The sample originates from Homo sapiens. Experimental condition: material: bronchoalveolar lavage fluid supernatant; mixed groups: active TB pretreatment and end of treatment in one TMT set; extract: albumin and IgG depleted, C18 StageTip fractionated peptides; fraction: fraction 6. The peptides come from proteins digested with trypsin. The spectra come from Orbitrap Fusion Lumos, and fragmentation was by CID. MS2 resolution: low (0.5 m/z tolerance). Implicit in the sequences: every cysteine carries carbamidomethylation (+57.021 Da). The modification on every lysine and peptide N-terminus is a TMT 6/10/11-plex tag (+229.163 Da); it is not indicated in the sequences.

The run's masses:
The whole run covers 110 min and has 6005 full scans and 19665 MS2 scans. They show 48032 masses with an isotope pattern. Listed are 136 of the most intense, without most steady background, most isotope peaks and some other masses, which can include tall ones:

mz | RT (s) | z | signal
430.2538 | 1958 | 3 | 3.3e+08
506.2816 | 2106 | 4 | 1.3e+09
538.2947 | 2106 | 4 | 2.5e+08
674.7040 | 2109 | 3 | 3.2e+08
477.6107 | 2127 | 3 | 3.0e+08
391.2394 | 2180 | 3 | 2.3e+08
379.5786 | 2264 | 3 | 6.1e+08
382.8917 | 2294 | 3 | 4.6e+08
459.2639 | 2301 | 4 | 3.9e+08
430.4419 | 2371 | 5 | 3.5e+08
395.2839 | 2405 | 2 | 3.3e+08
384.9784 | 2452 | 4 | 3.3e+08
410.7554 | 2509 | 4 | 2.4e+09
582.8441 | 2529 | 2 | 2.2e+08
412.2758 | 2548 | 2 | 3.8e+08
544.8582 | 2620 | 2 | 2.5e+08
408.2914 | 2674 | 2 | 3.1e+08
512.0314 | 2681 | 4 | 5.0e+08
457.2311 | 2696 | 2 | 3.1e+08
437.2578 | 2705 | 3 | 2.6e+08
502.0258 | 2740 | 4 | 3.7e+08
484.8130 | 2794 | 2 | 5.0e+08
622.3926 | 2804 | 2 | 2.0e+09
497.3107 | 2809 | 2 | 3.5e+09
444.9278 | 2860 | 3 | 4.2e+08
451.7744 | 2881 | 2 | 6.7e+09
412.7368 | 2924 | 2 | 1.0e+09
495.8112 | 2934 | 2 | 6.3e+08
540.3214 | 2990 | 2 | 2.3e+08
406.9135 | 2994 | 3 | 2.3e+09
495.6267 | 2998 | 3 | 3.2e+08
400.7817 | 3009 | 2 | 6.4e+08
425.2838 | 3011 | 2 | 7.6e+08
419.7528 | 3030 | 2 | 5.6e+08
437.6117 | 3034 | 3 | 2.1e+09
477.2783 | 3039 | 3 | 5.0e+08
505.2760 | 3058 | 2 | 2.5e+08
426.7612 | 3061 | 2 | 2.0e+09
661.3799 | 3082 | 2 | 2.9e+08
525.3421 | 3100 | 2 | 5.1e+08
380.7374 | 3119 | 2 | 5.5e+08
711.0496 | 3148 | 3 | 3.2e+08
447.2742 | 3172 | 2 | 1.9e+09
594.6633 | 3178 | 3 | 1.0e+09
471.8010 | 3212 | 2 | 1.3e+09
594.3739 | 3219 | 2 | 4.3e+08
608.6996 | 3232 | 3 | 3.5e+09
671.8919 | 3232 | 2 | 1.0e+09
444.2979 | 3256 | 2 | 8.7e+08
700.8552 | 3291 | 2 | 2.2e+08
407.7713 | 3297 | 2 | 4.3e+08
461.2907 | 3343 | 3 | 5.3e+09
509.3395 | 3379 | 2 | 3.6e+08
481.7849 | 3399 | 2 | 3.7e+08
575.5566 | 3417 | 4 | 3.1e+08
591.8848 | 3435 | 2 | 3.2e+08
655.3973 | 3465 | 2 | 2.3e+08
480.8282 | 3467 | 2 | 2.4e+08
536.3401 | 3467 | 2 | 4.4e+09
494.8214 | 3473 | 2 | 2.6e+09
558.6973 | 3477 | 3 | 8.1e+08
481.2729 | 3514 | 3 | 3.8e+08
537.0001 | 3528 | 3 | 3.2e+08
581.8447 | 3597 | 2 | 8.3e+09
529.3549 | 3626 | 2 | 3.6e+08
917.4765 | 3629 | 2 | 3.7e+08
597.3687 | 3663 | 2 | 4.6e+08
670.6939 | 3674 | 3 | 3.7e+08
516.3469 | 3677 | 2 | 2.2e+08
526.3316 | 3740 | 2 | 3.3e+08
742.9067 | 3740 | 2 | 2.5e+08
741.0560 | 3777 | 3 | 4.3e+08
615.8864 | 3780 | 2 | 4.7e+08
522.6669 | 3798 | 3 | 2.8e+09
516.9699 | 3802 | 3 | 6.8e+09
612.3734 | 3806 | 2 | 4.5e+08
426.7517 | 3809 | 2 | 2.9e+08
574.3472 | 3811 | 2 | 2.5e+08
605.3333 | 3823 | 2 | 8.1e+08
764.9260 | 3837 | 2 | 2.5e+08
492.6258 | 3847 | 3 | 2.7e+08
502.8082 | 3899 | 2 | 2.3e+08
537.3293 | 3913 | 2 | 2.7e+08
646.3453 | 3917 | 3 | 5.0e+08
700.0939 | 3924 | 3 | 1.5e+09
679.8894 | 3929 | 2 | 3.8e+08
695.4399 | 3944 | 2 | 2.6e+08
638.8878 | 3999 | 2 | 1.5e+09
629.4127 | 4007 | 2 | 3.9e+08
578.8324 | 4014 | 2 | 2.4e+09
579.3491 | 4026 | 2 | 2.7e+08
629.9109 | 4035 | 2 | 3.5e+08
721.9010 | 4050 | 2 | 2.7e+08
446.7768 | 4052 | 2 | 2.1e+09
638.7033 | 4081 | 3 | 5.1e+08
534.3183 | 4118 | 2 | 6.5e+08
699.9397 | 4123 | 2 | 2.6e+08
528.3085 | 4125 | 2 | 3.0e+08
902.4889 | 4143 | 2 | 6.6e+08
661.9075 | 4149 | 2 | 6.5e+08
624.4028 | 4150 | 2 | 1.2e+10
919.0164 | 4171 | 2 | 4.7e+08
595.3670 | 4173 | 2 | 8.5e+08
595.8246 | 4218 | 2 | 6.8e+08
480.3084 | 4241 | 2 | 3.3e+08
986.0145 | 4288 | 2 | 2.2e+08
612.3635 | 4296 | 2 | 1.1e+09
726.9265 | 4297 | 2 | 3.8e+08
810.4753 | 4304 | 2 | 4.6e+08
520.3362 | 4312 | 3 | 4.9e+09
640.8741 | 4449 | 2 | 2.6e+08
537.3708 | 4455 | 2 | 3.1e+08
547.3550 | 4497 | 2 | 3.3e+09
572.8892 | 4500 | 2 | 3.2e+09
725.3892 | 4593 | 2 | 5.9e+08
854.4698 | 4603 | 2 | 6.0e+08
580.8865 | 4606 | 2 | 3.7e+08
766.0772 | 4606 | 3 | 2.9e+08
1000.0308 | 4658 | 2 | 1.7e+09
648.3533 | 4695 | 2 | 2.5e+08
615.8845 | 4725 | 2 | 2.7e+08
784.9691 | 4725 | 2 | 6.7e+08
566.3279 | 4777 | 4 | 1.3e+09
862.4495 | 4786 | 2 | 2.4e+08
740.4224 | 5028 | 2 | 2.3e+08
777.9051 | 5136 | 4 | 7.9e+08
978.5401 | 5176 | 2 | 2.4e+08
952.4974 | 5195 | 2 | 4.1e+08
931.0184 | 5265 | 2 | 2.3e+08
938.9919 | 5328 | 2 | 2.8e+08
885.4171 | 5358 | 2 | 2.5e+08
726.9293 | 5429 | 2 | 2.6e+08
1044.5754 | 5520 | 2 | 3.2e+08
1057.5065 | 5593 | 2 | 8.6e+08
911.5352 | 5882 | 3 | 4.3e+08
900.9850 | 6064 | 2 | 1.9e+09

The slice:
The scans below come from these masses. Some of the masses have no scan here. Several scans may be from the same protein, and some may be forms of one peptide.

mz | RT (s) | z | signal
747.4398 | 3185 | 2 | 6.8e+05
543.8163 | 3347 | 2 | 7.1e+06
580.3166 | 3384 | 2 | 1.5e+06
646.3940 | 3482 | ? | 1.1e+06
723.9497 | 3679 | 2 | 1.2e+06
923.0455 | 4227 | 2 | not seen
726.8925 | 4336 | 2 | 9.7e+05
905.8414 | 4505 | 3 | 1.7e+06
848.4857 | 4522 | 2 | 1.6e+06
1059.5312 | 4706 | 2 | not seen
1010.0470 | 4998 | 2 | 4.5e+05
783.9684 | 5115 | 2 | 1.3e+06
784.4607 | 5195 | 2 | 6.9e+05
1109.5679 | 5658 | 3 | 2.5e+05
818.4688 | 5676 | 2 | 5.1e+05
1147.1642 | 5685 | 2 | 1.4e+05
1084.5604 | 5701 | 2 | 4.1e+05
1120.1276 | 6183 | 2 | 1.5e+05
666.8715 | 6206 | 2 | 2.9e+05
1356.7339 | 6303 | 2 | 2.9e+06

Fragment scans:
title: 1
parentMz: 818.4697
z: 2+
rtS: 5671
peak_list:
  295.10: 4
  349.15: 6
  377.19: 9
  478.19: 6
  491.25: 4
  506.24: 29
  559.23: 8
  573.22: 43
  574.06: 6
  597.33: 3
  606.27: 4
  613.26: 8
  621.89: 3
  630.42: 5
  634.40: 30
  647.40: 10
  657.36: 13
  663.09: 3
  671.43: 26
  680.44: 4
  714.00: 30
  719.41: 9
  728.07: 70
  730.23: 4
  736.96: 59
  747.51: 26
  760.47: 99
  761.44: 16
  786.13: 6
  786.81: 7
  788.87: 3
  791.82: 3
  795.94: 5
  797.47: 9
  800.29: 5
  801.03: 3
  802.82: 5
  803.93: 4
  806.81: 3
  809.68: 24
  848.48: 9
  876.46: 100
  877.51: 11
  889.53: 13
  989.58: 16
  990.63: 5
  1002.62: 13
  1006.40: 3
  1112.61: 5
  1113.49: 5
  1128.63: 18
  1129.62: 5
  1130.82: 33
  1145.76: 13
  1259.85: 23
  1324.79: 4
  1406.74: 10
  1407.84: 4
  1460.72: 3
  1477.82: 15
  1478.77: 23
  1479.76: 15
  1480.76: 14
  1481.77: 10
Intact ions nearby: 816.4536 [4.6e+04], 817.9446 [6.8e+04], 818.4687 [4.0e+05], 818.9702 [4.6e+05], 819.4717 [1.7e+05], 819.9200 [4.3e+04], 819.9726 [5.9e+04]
Assigned peaks: 876.46 = b5, 760.47 = y6, 728.07 = b10 2+, 573.22 = b7 2+, 1130.82 = y9, 634.40 = b3, 506.24 = b2, 747.51 = b4, 671.43 = b9 2+, 809.68 = precursor-H2O 2+, 1259.85 = y10, 1128.63 = b7-NH3, 989.58 = b6, 761.44 = y6 13C, 1002.62 = y8, 889.53 = y7, 1145.76 = b7, 877.51 = b5 13C, 647.40 = y5, 848.48 = a5, 377.19 = b1, 719.41 = a4, 478.19 = a2, 349.15 = a1, 1112.61 = y9-H2O, 1129.62 = b7-NH3 13C, 990.63 = b6 13C, 491.25 = y4, 606.27 = a3, 295.10 = y2, 1324.79 = b9-NH3
Best hit: FEQLELRPVLY
Probability: 99%

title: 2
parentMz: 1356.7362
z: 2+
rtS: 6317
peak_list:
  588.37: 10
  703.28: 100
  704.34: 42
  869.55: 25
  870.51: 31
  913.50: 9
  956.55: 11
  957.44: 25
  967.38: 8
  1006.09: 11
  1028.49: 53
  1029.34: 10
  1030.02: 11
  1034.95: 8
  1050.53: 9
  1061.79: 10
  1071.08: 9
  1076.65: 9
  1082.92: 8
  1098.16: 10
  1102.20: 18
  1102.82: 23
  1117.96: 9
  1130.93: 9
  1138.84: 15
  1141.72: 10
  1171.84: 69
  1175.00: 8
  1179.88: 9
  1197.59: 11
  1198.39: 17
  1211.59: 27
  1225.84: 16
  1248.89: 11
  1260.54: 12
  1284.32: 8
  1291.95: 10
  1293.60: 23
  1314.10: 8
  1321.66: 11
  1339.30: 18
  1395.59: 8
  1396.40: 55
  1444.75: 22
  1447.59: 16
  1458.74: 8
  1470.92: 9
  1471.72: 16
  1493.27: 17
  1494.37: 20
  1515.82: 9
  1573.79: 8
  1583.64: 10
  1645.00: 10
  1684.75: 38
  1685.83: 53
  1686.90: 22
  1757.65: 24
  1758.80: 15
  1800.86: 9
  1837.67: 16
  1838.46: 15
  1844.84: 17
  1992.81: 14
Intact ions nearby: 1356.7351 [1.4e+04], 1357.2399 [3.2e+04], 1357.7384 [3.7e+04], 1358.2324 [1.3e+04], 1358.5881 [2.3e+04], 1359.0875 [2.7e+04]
Assigned peaks: 703.28 = b5, 1028.49 = b8, 704.34 = b5 13C, 1684.75 = y18, 869.55 = y9, 956.55 = y10, 1197.59 = y13, 588.37 = b4, 1583.64 = y17, 1029.34 = b8 13C, 913.50 = b7, 1470.92 = y16, 1515.82 = b13
Best hit: VTASDPLDTLGSEGALSPGGVASLLR
Probability: 90%

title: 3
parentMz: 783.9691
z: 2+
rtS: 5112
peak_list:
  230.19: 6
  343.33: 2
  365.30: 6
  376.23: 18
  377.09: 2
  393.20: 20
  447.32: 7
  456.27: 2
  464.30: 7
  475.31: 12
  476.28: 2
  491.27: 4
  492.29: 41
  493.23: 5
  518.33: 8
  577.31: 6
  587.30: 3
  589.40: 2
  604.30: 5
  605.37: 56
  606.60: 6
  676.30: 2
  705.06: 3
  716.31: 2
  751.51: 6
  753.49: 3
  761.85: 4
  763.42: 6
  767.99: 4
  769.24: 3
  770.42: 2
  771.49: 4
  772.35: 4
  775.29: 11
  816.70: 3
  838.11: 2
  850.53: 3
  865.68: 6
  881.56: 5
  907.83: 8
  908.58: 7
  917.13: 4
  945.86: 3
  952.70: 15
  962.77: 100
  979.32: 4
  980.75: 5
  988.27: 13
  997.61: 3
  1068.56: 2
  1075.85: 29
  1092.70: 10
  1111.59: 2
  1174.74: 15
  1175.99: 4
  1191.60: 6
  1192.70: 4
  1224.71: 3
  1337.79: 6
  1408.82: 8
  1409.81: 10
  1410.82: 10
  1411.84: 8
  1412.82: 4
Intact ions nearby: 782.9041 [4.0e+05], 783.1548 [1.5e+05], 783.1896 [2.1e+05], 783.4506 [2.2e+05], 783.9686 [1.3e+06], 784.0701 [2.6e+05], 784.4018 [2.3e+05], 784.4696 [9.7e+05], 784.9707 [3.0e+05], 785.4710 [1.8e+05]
Assigned peaks: 962.77 = y6, 605.37 = b3, 492.29 = b2, 393.20 = b1, 376.23 = y1, 1174.74 = y8, 475.31 = y2, 775.29 = precursor-H2O 2+, 1092.70 = b7, 464.30 = a2, 577.31 = a3, 365.30 = a1, 751.51 = y4, 1191.60 = b8, 604.30 = y3, 493.23 = b2 13C, 1192.70 = b8 13C, 377.09 = y1 13C, 476.28 = y2 13C
Best hit: YVLPNFEVK
Probability: 99%

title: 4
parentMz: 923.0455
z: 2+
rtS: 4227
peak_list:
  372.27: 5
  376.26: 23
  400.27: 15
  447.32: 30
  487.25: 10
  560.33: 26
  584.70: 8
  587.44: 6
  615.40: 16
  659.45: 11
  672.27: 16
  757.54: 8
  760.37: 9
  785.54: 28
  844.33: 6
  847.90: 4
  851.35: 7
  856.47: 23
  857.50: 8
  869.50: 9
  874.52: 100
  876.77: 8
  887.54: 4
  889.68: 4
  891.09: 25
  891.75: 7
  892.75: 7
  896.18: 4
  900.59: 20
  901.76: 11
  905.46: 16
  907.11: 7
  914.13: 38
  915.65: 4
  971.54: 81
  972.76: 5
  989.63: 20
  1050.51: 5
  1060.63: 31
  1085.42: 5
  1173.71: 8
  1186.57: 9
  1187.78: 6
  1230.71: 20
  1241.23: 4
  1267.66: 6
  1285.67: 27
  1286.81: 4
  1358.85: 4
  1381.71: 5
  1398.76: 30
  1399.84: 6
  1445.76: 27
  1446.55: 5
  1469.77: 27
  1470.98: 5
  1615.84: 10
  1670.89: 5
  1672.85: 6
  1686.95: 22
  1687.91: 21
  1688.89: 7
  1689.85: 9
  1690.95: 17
Assigned peaks: 874.52 = y6, 971.54 = b8, 914.13 = precursor-H2O 2+, 1060.63 = y8, 1398.76 = b12, 447.32 = y2, 785.54 = b6, 1285.67 = b11, 1469.77 = b13, 1445.76 = y12, 560.33 = y3, 856.47 = b7, 376.26 = y1, 989.63 = y7, 1230.71 = y10, 672.27 = b5, 615.40 = b4, 400.27 = b2, 659.45 = y4, 487.25 = b3, 760.37 = y5, 1186.57 = b10, 757.54 = a6, 1173.71 = y9, 1399.84 = b12 13C, 1267.66 = b11-H2O, 372.27 = a2, 1085.42 = b9, 1381.71 = b12-NH3, 1358.85 = y11, 1286.81 = b11 13C
Best hit: GISQGLADNTVIAK
Probability: 99%

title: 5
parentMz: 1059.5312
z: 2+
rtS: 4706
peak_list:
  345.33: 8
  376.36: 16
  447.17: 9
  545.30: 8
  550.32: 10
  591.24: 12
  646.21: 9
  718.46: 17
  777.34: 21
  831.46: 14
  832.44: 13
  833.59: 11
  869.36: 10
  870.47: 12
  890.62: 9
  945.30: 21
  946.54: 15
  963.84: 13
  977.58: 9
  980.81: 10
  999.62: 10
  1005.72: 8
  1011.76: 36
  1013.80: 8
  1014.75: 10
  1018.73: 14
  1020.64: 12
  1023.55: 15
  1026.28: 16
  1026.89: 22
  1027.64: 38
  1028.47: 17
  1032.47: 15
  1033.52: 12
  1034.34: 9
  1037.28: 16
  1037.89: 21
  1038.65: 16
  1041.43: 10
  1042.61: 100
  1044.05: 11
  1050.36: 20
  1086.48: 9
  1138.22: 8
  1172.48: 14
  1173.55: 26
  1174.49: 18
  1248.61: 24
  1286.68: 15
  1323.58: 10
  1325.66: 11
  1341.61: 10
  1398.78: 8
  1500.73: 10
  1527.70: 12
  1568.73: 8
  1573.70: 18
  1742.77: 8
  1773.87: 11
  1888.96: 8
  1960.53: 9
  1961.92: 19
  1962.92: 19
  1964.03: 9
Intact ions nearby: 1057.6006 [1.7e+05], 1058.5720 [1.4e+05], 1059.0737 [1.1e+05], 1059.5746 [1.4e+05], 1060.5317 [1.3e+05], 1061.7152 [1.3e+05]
Assigned peaks: 777.34 = y5, 1050.36 = precursor-H2O 2+, 1573.70 = y12, 376.36 = y1, 1527.70 = b11, 591.24 = y3, 1325.66 = y10, 1323.58 = b9-H2O, 1341.61 = b9, 890.62 = y6, 646.21 = b3, 977.58 = y7, 1742.77 = b13, 545.30 = b2, 1398.78 = b10
Best hit: WETFCTSSLGETNK
Probability: 90%

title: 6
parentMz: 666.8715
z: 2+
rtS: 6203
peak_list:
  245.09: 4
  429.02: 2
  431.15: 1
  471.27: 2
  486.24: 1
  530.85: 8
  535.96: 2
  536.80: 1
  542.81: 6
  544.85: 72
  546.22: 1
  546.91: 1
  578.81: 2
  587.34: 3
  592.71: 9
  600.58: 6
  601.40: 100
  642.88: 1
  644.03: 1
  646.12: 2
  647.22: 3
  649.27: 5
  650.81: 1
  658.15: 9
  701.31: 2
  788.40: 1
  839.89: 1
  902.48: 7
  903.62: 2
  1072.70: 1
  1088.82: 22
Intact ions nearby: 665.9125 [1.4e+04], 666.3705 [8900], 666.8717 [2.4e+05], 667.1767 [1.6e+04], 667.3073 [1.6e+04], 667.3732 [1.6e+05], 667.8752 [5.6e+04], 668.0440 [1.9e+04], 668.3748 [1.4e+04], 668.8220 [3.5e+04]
Assigned peaks: 1088.82 = b7, 658.15 = precursor-H2O 2+, 902.48 = b6, 245.09 = y2, 701.31 = b4, 903.62 = b6 13C, 788.40 = b5
Best hit: LQETSNWLL
Probability: 99%

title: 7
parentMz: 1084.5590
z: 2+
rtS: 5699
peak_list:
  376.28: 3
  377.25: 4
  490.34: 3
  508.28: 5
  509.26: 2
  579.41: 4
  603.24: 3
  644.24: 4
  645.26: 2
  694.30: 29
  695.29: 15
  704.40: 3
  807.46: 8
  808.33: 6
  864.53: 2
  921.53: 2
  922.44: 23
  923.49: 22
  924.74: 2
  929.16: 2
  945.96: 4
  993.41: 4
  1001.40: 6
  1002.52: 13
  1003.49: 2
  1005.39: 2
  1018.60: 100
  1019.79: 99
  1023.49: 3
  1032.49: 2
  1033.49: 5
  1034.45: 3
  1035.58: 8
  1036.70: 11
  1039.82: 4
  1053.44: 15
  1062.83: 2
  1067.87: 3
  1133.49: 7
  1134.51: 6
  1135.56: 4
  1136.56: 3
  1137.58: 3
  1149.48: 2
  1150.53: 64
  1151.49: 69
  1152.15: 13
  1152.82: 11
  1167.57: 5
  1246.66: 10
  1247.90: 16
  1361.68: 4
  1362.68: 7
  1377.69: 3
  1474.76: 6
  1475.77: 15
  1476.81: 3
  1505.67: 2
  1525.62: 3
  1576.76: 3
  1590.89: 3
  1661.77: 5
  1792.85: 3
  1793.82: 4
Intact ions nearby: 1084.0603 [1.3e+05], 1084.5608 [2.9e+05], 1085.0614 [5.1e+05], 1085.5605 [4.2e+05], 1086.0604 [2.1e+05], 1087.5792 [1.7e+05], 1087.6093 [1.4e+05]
Assigned peaks: 1018.60 = y7, 1150.53 = b8, 694.30 = b4, 922.44 = b6, 695.29 = b4 13C, 1246.66 = y9, 1035.58 = b7, 807.46 = b5, 1474.76 = y11, 1661.77 = b13-NH3, 508.28 = b2, 579.41 = b3, 377.25 = b1, 1793.82 = b14 13C, 1361.68 = y10, 1792.85 = b14, 704.40 = y4, 376.28 = y1, 864.53 = y5, 921.53 = y6
Best hit: FMADIDLDPGCTLNK
Probability: 99%

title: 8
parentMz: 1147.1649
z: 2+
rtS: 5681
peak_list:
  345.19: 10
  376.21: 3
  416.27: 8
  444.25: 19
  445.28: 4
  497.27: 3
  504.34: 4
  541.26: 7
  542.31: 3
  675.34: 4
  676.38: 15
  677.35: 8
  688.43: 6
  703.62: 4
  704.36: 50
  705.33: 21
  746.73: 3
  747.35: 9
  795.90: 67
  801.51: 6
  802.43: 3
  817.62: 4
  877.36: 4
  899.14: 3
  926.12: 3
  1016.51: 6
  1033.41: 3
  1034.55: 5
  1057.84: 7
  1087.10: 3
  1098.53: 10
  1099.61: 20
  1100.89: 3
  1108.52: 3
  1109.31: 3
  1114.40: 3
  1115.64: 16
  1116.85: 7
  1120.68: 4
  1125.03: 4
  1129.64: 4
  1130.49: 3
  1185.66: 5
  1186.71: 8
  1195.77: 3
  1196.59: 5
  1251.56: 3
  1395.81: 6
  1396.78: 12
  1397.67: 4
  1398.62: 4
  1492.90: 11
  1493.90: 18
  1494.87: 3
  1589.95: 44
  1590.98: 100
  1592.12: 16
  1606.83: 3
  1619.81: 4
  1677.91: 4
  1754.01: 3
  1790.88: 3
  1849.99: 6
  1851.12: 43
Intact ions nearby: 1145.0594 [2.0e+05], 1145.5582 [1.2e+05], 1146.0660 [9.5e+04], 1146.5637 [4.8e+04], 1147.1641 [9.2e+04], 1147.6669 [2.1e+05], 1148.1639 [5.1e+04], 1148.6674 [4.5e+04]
Assigned peaks: 795.90 = y13 2+, 704.36 = b4, 1589.95 = y13, 705.33 = b4 13C, 444.25 = b2, 676.38 = a4, 1492.90 = y12, 1098.53 = y8, 345.19 = b1, 747.35 = y12 2+, 416.27 = a2, 541.26 = b3, 1395.81 = y11, 688.43 = y4, 1849.99 = y15, 801.51 = b5, 1185.66 = y9, 445.28 = b2 13C, 817.62 = y5, 504.34 = y2, 802.43 = b5 13C, 1108.52 = b8, 376.21 = y1, 1195.77 = b9
Best hit: DVPYPPPLSPAIEAIQK
Probability: 99%

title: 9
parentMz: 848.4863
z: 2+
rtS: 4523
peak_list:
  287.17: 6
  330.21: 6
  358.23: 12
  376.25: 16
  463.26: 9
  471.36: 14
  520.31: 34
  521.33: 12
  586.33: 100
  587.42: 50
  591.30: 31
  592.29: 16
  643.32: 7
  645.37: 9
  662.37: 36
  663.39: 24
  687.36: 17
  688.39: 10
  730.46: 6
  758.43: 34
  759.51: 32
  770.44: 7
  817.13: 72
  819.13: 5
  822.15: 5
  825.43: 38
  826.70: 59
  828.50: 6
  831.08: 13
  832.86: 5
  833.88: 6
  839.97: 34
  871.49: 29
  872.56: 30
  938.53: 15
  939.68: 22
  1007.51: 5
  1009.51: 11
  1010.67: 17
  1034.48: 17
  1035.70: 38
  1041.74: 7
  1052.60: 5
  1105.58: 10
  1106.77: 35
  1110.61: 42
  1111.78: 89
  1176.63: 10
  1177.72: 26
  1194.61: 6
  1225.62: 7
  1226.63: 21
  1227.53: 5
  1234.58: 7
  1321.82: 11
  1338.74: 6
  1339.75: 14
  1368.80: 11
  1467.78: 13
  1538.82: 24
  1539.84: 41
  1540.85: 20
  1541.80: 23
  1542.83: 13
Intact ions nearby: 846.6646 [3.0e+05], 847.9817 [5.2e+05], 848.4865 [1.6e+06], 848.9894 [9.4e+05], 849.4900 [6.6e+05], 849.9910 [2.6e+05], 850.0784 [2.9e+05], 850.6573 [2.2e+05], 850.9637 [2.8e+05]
Assigned peaks: 586.33 = b4, 587.42 = b4 13C, 1110.61 = y9, 825.43 = y6, 662.37 = y5, 758.43 = b6, 520.31 = y3, 591.30 = y4, 871.49 = b7, 1034.48 = b8, 687.36 = b5, 376.25 = y1, 938.53 = y7, 471.36 = b3, 521.33 = y3 13C, 358.23 = b2, 1009.51 = y8, 1105.58 = b9, 1176.63 = b10, 645.37 = y5-NH3, 463.26 = y2, 1225.62 = y10, 287.17 = b1, 330.21 = a2, 1338.74 = y11, 730.46 = a6
Best hit: GALDTALYAAGSK
Probability: 99%

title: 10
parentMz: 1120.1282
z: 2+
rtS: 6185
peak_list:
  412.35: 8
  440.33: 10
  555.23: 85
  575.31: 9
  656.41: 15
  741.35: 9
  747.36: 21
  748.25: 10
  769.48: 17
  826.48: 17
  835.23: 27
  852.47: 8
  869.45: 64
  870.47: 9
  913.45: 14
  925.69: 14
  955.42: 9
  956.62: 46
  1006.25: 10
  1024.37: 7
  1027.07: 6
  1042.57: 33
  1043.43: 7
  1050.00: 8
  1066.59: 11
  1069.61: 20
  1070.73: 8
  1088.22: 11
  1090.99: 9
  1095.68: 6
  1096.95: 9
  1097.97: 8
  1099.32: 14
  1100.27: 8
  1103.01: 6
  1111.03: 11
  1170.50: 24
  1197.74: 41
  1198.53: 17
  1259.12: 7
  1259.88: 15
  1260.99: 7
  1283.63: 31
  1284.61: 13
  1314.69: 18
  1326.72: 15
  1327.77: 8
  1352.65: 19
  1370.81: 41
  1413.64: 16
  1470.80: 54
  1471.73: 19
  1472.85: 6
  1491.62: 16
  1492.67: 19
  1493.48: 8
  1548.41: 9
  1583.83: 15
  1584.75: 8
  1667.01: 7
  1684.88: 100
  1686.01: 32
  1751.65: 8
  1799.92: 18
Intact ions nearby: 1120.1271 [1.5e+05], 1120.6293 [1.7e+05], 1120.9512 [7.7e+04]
Compared with scan 2, this peptide measures about 473.22 Da lighter. Recurring here: that scan's y9, y10, y13, y16, y17 and y18. Shifted by that mass: scan 2's b7 to 440.33 (b2 here), b8 to 555.23 (b3 here), b13 to 1042.57 (b8 here).
Assigned peaks: 1684.88 = y18, 555.23 = b3, 869.45 = y9, 1470.80 = y16, 956.62 = y10, 1370.81 = b12, 1197.74 = y13, 1042.57 = b8, 1686.01 = y18 13C, 1283.63 = b11, 1170.50 = b10, 1069.61 = y11, 1471.73 = y16 13C, 1352.65 = b12-H2O, 1799.92 = y19, 826.48 = b6, 769.48 = b5, 1413.64 = y15, 656.41 = b4, 1583.83 = y17, 1326.72 = y14, 913.45 = b7, 1284.61 = b11 13C, 1111.03 = precursor-H2O 2+, 440.33 = b2, 741.35 = a5, 870.47 = y9 13C, 412.35 = a2, 1327.77 = y14 13C, 1584.75 = y17 13C, 1070.73 = y11 13C, 852.47 = y9-NH3, 1043.43 = b8 13C, 1667.01 = y18-H2O
Best hit: PLDTLGSEGALSPGGVASLLR
Probability: 99%

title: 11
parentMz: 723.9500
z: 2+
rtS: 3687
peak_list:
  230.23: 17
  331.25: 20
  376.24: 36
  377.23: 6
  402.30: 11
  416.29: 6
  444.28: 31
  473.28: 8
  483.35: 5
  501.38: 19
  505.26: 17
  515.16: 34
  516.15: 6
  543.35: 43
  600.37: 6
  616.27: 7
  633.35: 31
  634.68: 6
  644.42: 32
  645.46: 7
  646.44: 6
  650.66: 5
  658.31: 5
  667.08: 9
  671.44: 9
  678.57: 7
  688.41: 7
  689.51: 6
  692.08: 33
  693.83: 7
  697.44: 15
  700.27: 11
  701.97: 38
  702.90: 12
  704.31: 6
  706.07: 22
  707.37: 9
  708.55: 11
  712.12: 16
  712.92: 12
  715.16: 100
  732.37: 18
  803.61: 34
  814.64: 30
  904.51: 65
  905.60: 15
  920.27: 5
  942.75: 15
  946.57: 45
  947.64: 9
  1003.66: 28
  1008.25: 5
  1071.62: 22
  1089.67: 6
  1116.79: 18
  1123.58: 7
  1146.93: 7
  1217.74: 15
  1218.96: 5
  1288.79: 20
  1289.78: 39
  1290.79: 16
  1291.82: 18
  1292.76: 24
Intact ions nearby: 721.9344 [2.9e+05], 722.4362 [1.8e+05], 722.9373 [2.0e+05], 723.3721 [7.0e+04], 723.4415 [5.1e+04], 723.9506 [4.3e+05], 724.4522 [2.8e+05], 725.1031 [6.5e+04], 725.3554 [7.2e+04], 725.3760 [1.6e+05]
Assigned peaks: 715.16 = precursor-H2O 2+, 904.51 = y6, 543.35 = b3, 376.24 = y1, 803.61 = y5, 644.42 = b4, 444.28 = b2, 633.35 = y3, 814.64 = b6, 1003.66 = y7, 1071.62 = b8, 331.25 = b1, 1116.79 = y8, 732.37 = y4, 505.26 = y2, 905.60 = y6 13C, 697.44 = b5-H2O, 402.30 = y5 2+, 645.46 = b4 13C, 377.23 = y1 13C, 416.29 = a2
Best hit: TLVTAVQEK
Probability: 99%

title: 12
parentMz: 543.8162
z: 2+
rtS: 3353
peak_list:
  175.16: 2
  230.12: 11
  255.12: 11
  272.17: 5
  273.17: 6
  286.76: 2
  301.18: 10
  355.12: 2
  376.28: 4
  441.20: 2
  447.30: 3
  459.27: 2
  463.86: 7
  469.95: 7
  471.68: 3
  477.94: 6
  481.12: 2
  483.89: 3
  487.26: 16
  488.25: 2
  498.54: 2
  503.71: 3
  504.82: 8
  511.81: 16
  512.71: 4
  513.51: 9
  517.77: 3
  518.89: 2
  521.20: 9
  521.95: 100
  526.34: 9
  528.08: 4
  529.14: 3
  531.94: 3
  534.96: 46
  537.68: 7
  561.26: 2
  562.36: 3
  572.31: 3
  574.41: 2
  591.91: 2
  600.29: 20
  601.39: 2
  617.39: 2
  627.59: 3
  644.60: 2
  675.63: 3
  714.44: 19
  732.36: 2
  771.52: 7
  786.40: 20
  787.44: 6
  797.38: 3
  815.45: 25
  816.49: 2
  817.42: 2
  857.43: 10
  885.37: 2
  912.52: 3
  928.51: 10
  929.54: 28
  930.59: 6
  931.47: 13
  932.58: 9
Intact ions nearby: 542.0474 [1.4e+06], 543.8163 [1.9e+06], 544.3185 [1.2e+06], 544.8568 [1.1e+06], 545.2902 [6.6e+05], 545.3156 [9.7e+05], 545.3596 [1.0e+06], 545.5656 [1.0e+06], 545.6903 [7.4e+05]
Assigned peaks: 534.96 = precursor-H2O 2+, 815.45 = b5, 786.40 = y6, 600.29 = y5 or b3, 714.44 = b4, 487.26 = y4 or b2, 255.12 = y2-NH3, 301.18 = b1, 273.17 = a1, 272.17 = y2, 797.38 = b5-H2O, 912.52 = b6, 572.31 = a3, 175.16 = y1, 459.27 = a2, 355.12 = y3-H2O, 816.49 = b5 13C
Best hit: AWINTPR
Probability: 98%

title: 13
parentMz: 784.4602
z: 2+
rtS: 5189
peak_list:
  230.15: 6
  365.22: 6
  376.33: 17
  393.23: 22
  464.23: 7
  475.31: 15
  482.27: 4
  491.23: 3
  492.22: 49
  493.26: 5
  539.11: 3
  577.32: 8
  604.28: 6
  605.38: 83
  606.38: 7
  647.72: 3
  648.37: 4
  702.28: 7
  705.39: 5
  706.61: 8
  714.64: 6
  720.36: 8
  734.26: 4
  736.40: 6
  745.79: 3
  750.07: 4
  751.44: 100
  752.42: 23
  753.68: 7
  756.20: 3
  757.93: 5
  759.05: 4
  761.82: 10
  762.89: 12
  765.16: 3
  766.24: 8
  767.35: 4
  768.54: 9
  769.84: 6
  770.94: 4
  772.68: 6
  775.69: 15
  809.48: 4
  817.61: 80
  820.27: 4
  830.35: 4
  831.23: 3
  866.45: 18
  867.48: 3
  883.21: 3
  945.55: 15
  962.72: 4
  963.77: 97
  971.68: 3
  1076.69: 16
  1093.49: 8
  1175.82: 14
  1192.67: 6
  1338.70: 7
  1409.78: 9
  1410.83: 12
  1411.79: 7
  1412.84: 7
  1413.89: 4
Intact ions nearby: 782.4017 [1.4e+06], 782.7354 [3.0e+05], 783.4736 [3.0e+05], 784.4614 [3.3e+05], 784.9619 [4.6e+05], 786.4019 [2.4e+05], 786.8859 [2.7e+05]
Relative to scan 3, this peptide measures about 0.98 Da heavier. Recurring here: scan 3's b1, b2, b3, y1, y2, y3 and y4.
Assigned peaks: 751.44 = y4, 963.77 = y6, 605.38 = b3, 817.61 = b5, 492.22 = b2, 752.42 = y4 13C, 393.23 = b1, 866.45 = y5, 376.33 = y1, 1076.69 = y7, 775.69 = precursor-H2O 2+, 475.31 = y2, 945.55 = y6-H2O, 1175.82 = y8, 1093.49 = b7, 577.32 = a3, 606.38 = b3 13C, 702.28 = b4, 464.23 = a2, 365.22 = a1, 1192.67 = b8, 604.28 = y3, 493.26 = b2 13C, 482.27 = y6 2+, 867.48 = y5 13C
Best hit: YVLPN[Deamidated]FEVK
Probability: 99%

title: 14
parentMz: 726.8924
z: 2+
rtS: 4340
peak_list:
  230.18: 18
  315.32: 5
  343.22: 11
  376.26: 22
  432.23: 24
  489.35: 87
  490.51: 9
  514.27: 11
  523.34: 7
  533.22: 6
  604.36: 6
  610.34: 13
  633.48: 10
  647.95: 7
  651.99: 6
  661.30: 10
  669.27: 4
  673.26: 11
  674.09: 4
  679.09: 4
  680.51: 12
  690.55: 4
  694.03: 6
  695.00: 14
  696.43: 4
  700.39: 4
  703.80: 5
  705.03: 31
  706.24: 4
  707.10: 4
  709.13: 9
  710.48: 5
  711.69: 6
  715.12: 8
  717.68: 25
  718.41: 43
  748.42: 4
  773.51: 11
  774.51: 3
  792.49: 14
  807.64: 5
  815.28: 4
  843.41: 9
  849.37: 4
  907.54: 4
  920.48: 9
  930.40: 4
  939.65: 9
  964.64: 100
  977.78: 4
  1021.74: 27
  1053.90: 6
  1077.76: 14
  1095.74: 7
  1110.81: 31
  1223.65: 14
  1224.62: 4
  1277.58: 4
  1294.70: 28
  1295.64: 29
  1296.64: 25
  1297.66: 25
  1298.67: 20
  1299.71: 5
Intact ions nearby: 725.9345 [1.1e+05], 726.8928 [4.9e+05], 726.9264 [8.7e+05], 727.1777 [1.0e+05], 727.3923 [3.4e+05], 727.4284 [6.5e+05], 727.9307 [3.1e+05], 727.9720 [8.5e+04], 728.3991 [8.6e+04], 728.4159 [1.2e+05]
Assigned peaks: 964.64 = b7, 489.35 = y2, 376.26 = y1 or a2, 1077.76 = b8, 490.51 = y2 13C, 700.39 = b5-H2O
Best hit: SSAENMDLK
Probability: 40%

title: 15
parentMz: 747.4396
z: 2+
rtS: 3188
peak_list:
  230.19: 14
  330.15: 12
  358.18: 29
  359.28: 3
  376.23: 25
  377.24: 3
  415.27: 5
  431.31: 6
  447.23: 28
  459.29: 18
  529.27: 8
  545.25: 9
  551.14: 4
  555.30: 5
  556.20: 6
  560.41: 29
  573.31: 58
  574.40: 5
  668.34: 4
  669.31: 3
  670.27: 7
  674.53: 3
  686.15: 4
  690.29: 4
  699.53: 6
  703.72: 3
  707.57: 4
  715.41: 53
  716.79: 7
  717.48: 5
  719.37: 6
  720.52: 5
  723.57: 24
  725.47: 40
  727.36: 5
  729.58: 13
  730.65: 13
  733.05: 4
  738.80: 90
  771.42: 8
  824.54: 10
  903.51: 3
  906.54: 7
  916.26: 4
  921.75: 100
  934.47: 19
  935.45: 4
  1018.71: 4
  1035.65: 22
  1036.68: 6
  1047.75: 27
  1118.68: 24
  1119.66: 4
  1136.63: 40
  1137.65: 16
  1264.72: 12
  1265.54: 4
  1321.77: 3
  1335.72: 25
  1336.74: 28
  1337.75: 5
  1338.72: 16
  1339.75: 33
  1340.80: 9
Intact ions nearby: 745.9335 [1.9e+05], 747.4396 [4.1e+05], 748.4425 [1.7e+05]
Assigned peaks: 921.75 = y6, 738.80 = precursor-H2O 2+, 573.31 = b3, 1136.63 = y8, 560.41 = y3, 358.18 = b1, 447.23 = y2, 1047.75 = b7, 376.23 = y1, 1118.68 = b8, 723.57 = y4, 1035.65 = y7, 934.47 = b6, 459.29 = b2, 1137.65 = y8 13C, 330.15 = a1, 824.54 = y5, 545.25 = a3, 771.42 = b5, 670.27 = b4, 906.54 = a6, 431.31 = a2, 556.20 = b3-NH3, 1036.68 = y7 13C, 555.30 = b3-H2O, 574.40 = b3 13C, 1018.71 = y7-NH3, 935.45 = b6 13C, 903.51 = y6-H2O, 377.24 = y1 13C
Best hit: QTNPTYLAK
Probability: 99%

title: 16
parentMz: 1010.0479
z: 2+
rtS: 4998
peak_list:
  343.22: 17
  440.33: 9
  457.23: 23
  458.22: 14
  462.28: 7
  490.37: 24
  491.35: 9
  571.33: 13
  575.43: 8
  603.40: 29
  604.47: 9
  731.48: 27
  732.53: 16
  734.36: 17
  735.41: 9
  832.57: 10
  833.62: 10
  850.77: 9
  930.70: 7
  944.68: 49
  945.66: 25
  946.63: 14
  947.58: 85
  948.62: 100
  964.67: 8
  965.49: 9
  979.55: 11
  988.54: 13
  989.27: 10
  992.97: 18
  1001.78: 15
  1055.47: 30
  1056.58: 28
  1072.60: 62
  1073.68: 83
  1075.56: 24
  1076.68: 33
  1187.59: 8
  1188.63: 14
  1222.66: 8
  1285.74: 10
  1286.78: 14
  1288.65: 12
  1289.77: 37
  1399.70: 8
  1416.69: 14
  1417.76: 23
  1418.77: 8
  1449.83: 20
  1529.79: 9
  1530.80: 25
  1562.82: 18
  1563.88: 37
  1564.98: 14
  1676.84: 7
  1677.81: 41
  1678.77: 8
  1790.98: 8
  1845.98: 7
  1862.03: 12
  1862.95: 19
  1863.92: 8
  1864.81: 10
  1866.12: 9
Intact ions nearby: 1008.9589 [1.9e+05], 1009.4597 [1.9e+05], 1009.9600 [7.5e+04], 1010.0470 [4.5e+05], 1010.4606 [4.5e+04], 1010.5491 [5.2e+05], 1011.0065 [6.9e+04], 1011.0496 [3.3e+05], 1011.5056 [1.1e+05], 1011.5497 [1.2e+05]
Assigned peaks: 947.58 = b6, 1072.60 = y9, 944.68 = y8, 1055.47 = y9-NH3, 603.40 = b3, 731.48 = b4, 945.66 = y8 13C, 1075.56 = b7, 490.37 = b2, 457.23 = y4, 1562.82 = b11, 343.22 = b1, 734.36 = y6, 732.53 = b4 13C, 1416.69 = y12, 571.33 = y5, 1288.65 = y11, 1285.74 = b9, 832.57 = b5, 440.33 = y4-NH3, 735.41 = y6 13C, 1529.79 = y13, 491.35 = b2 13C, 604.47 = b3 13C, 1399.70 = y12-NH3, 1187.59 = y10, 575.43 = a3, 930.70 = b6-NH3, 1676.84 = y14, 462.28 = a2
Best hit: LFLQTDQPIYNPGQR
Probability: 99%

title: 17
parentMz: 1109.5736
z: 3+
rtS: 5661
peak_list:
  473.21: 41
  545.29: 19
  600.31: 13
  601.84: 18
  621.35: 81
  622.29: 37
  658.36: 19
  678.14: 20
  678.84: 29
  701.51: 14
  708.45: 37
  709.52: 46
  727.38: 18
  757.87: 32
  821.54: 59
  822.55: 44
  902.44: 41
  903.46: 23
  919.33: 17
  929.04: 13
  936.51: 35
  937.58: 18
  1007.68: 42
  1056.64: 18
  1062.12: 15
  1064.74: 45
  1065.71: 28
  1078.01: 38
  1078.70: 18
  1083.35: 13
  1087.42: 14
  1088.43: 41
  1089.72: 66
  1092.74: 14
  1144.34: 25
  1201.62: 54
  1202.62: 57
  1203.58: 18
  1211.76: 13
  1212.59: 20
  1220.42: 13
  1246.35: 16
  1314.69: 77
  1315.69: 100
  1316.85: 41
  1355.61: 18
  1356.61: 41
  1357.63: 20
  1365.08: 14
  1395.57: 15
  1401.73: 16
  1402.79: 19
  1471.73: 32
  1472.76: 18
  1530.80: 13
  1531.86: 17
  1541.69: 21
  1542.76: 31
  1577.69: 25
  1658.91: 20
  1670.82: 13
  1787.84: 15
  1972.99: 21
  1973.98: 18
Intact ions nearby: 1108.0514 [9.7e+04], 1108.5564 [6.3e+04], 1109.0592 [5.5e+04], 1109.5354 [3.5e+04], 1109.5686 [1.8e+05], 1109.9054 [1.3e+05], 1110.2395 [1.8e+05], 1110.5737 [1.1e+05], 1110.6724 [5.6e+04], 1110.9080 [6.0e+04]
Assigned peaks: 621.35 = y5, 1314.69 = b9, 821.54 = y7, 1201.62 = b8, 709.52 = y19 3+, 1064.74 = y9, 902.44 = b6, 1088.43 = b7, 622.29 = y5 13C, 708.45 = y6, 936.51 = y8, 678.84 = y12 2+, 1065.71 = y9 13C, 903.46 = b6 13C, 1541.69 = y14, 1355.61 = y12, 937.58 = y8 13C, 1401.73 = b10, 701.51 = b4 or b10 2+, 929.04 = b14 2+, 600.31 = b3, 1211.76 = y10
Best hit: LQETSNWLLSQQQADGSFQDLSPVIHR
Probability: 99%

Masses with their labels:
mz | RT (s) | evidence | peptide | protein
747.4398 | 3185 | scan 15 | QTNPTYLAK | IQGAP1
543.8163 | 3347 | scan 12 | AWINTPR | PRDX2 (or a close relative)
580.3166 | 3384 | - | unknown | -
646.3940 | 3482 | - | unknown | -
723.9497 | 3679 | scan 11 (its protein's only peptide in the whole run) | TLVTAVQEK | RWDD1 (rests on one peptide)
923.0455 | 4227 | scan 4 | GISQGLADNTVIAK | TARS1
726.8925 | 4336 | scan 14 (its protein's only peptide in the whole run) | SSAENMDLK (only a guess) | RTN4, if the peptide is right (rests on one peptide)
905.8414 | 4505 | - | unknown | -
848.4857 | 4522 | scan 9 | GALDTALYAAGSK | C4B (or a close relative)
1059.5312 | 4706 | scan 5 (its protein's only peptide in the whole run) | WETFCTSSLGETNK | PPP6R3 (rests on one peptide)
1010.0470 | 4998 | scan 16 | LFLQTDQPIYNPGQR | C4B (or a close relative)
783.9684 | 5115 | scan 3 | YVLPNFEVK | C4B (or a close relative)
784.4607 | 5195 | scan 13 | YVLPN[Deamidated]FEVK | C4B (or a close relative)
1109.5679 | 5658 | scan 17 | LQETSNWLLSQQQADGSFQDLSPVIHR | C4B
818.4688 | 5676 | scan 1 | FEQLELRPVLY | C4B (or a close relative)
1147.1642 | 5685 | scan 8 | DVPYPPPLSPAIEAIQK | PTGR2
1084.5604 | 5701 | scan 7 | FMADIDLDPGCTLNK | TARS1
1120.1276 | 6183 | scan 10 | PLDTLGSEGALSPGGVASLLR | C4B (or a close relative)
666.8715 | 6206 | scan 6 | LQETSNWLL | C4B (or a close relative)
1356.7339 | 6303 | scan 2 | VTASDPLDTLGSEGALSPGGVASLLR | C4B (or a close relative)

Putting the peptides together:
- Scans 1, 2, 3, 6, 9, 10, 13, 16 and 17: 8 peptides of Complement C4-B (C4B, P0C0L5). These scans cover residues 141-155, 236-244, 602-614, 846-856, 980-1005 and 1100-1126 of its 1744 residues. 7 of the peptides could also come from a close relative.
- Scans 4 and 7: 2 peptides of Threonine--tRNA ligase 1, cytoplasmic (TARS1, P26639). These scans cover residues 108-121 and 646-660 of its 723 residues.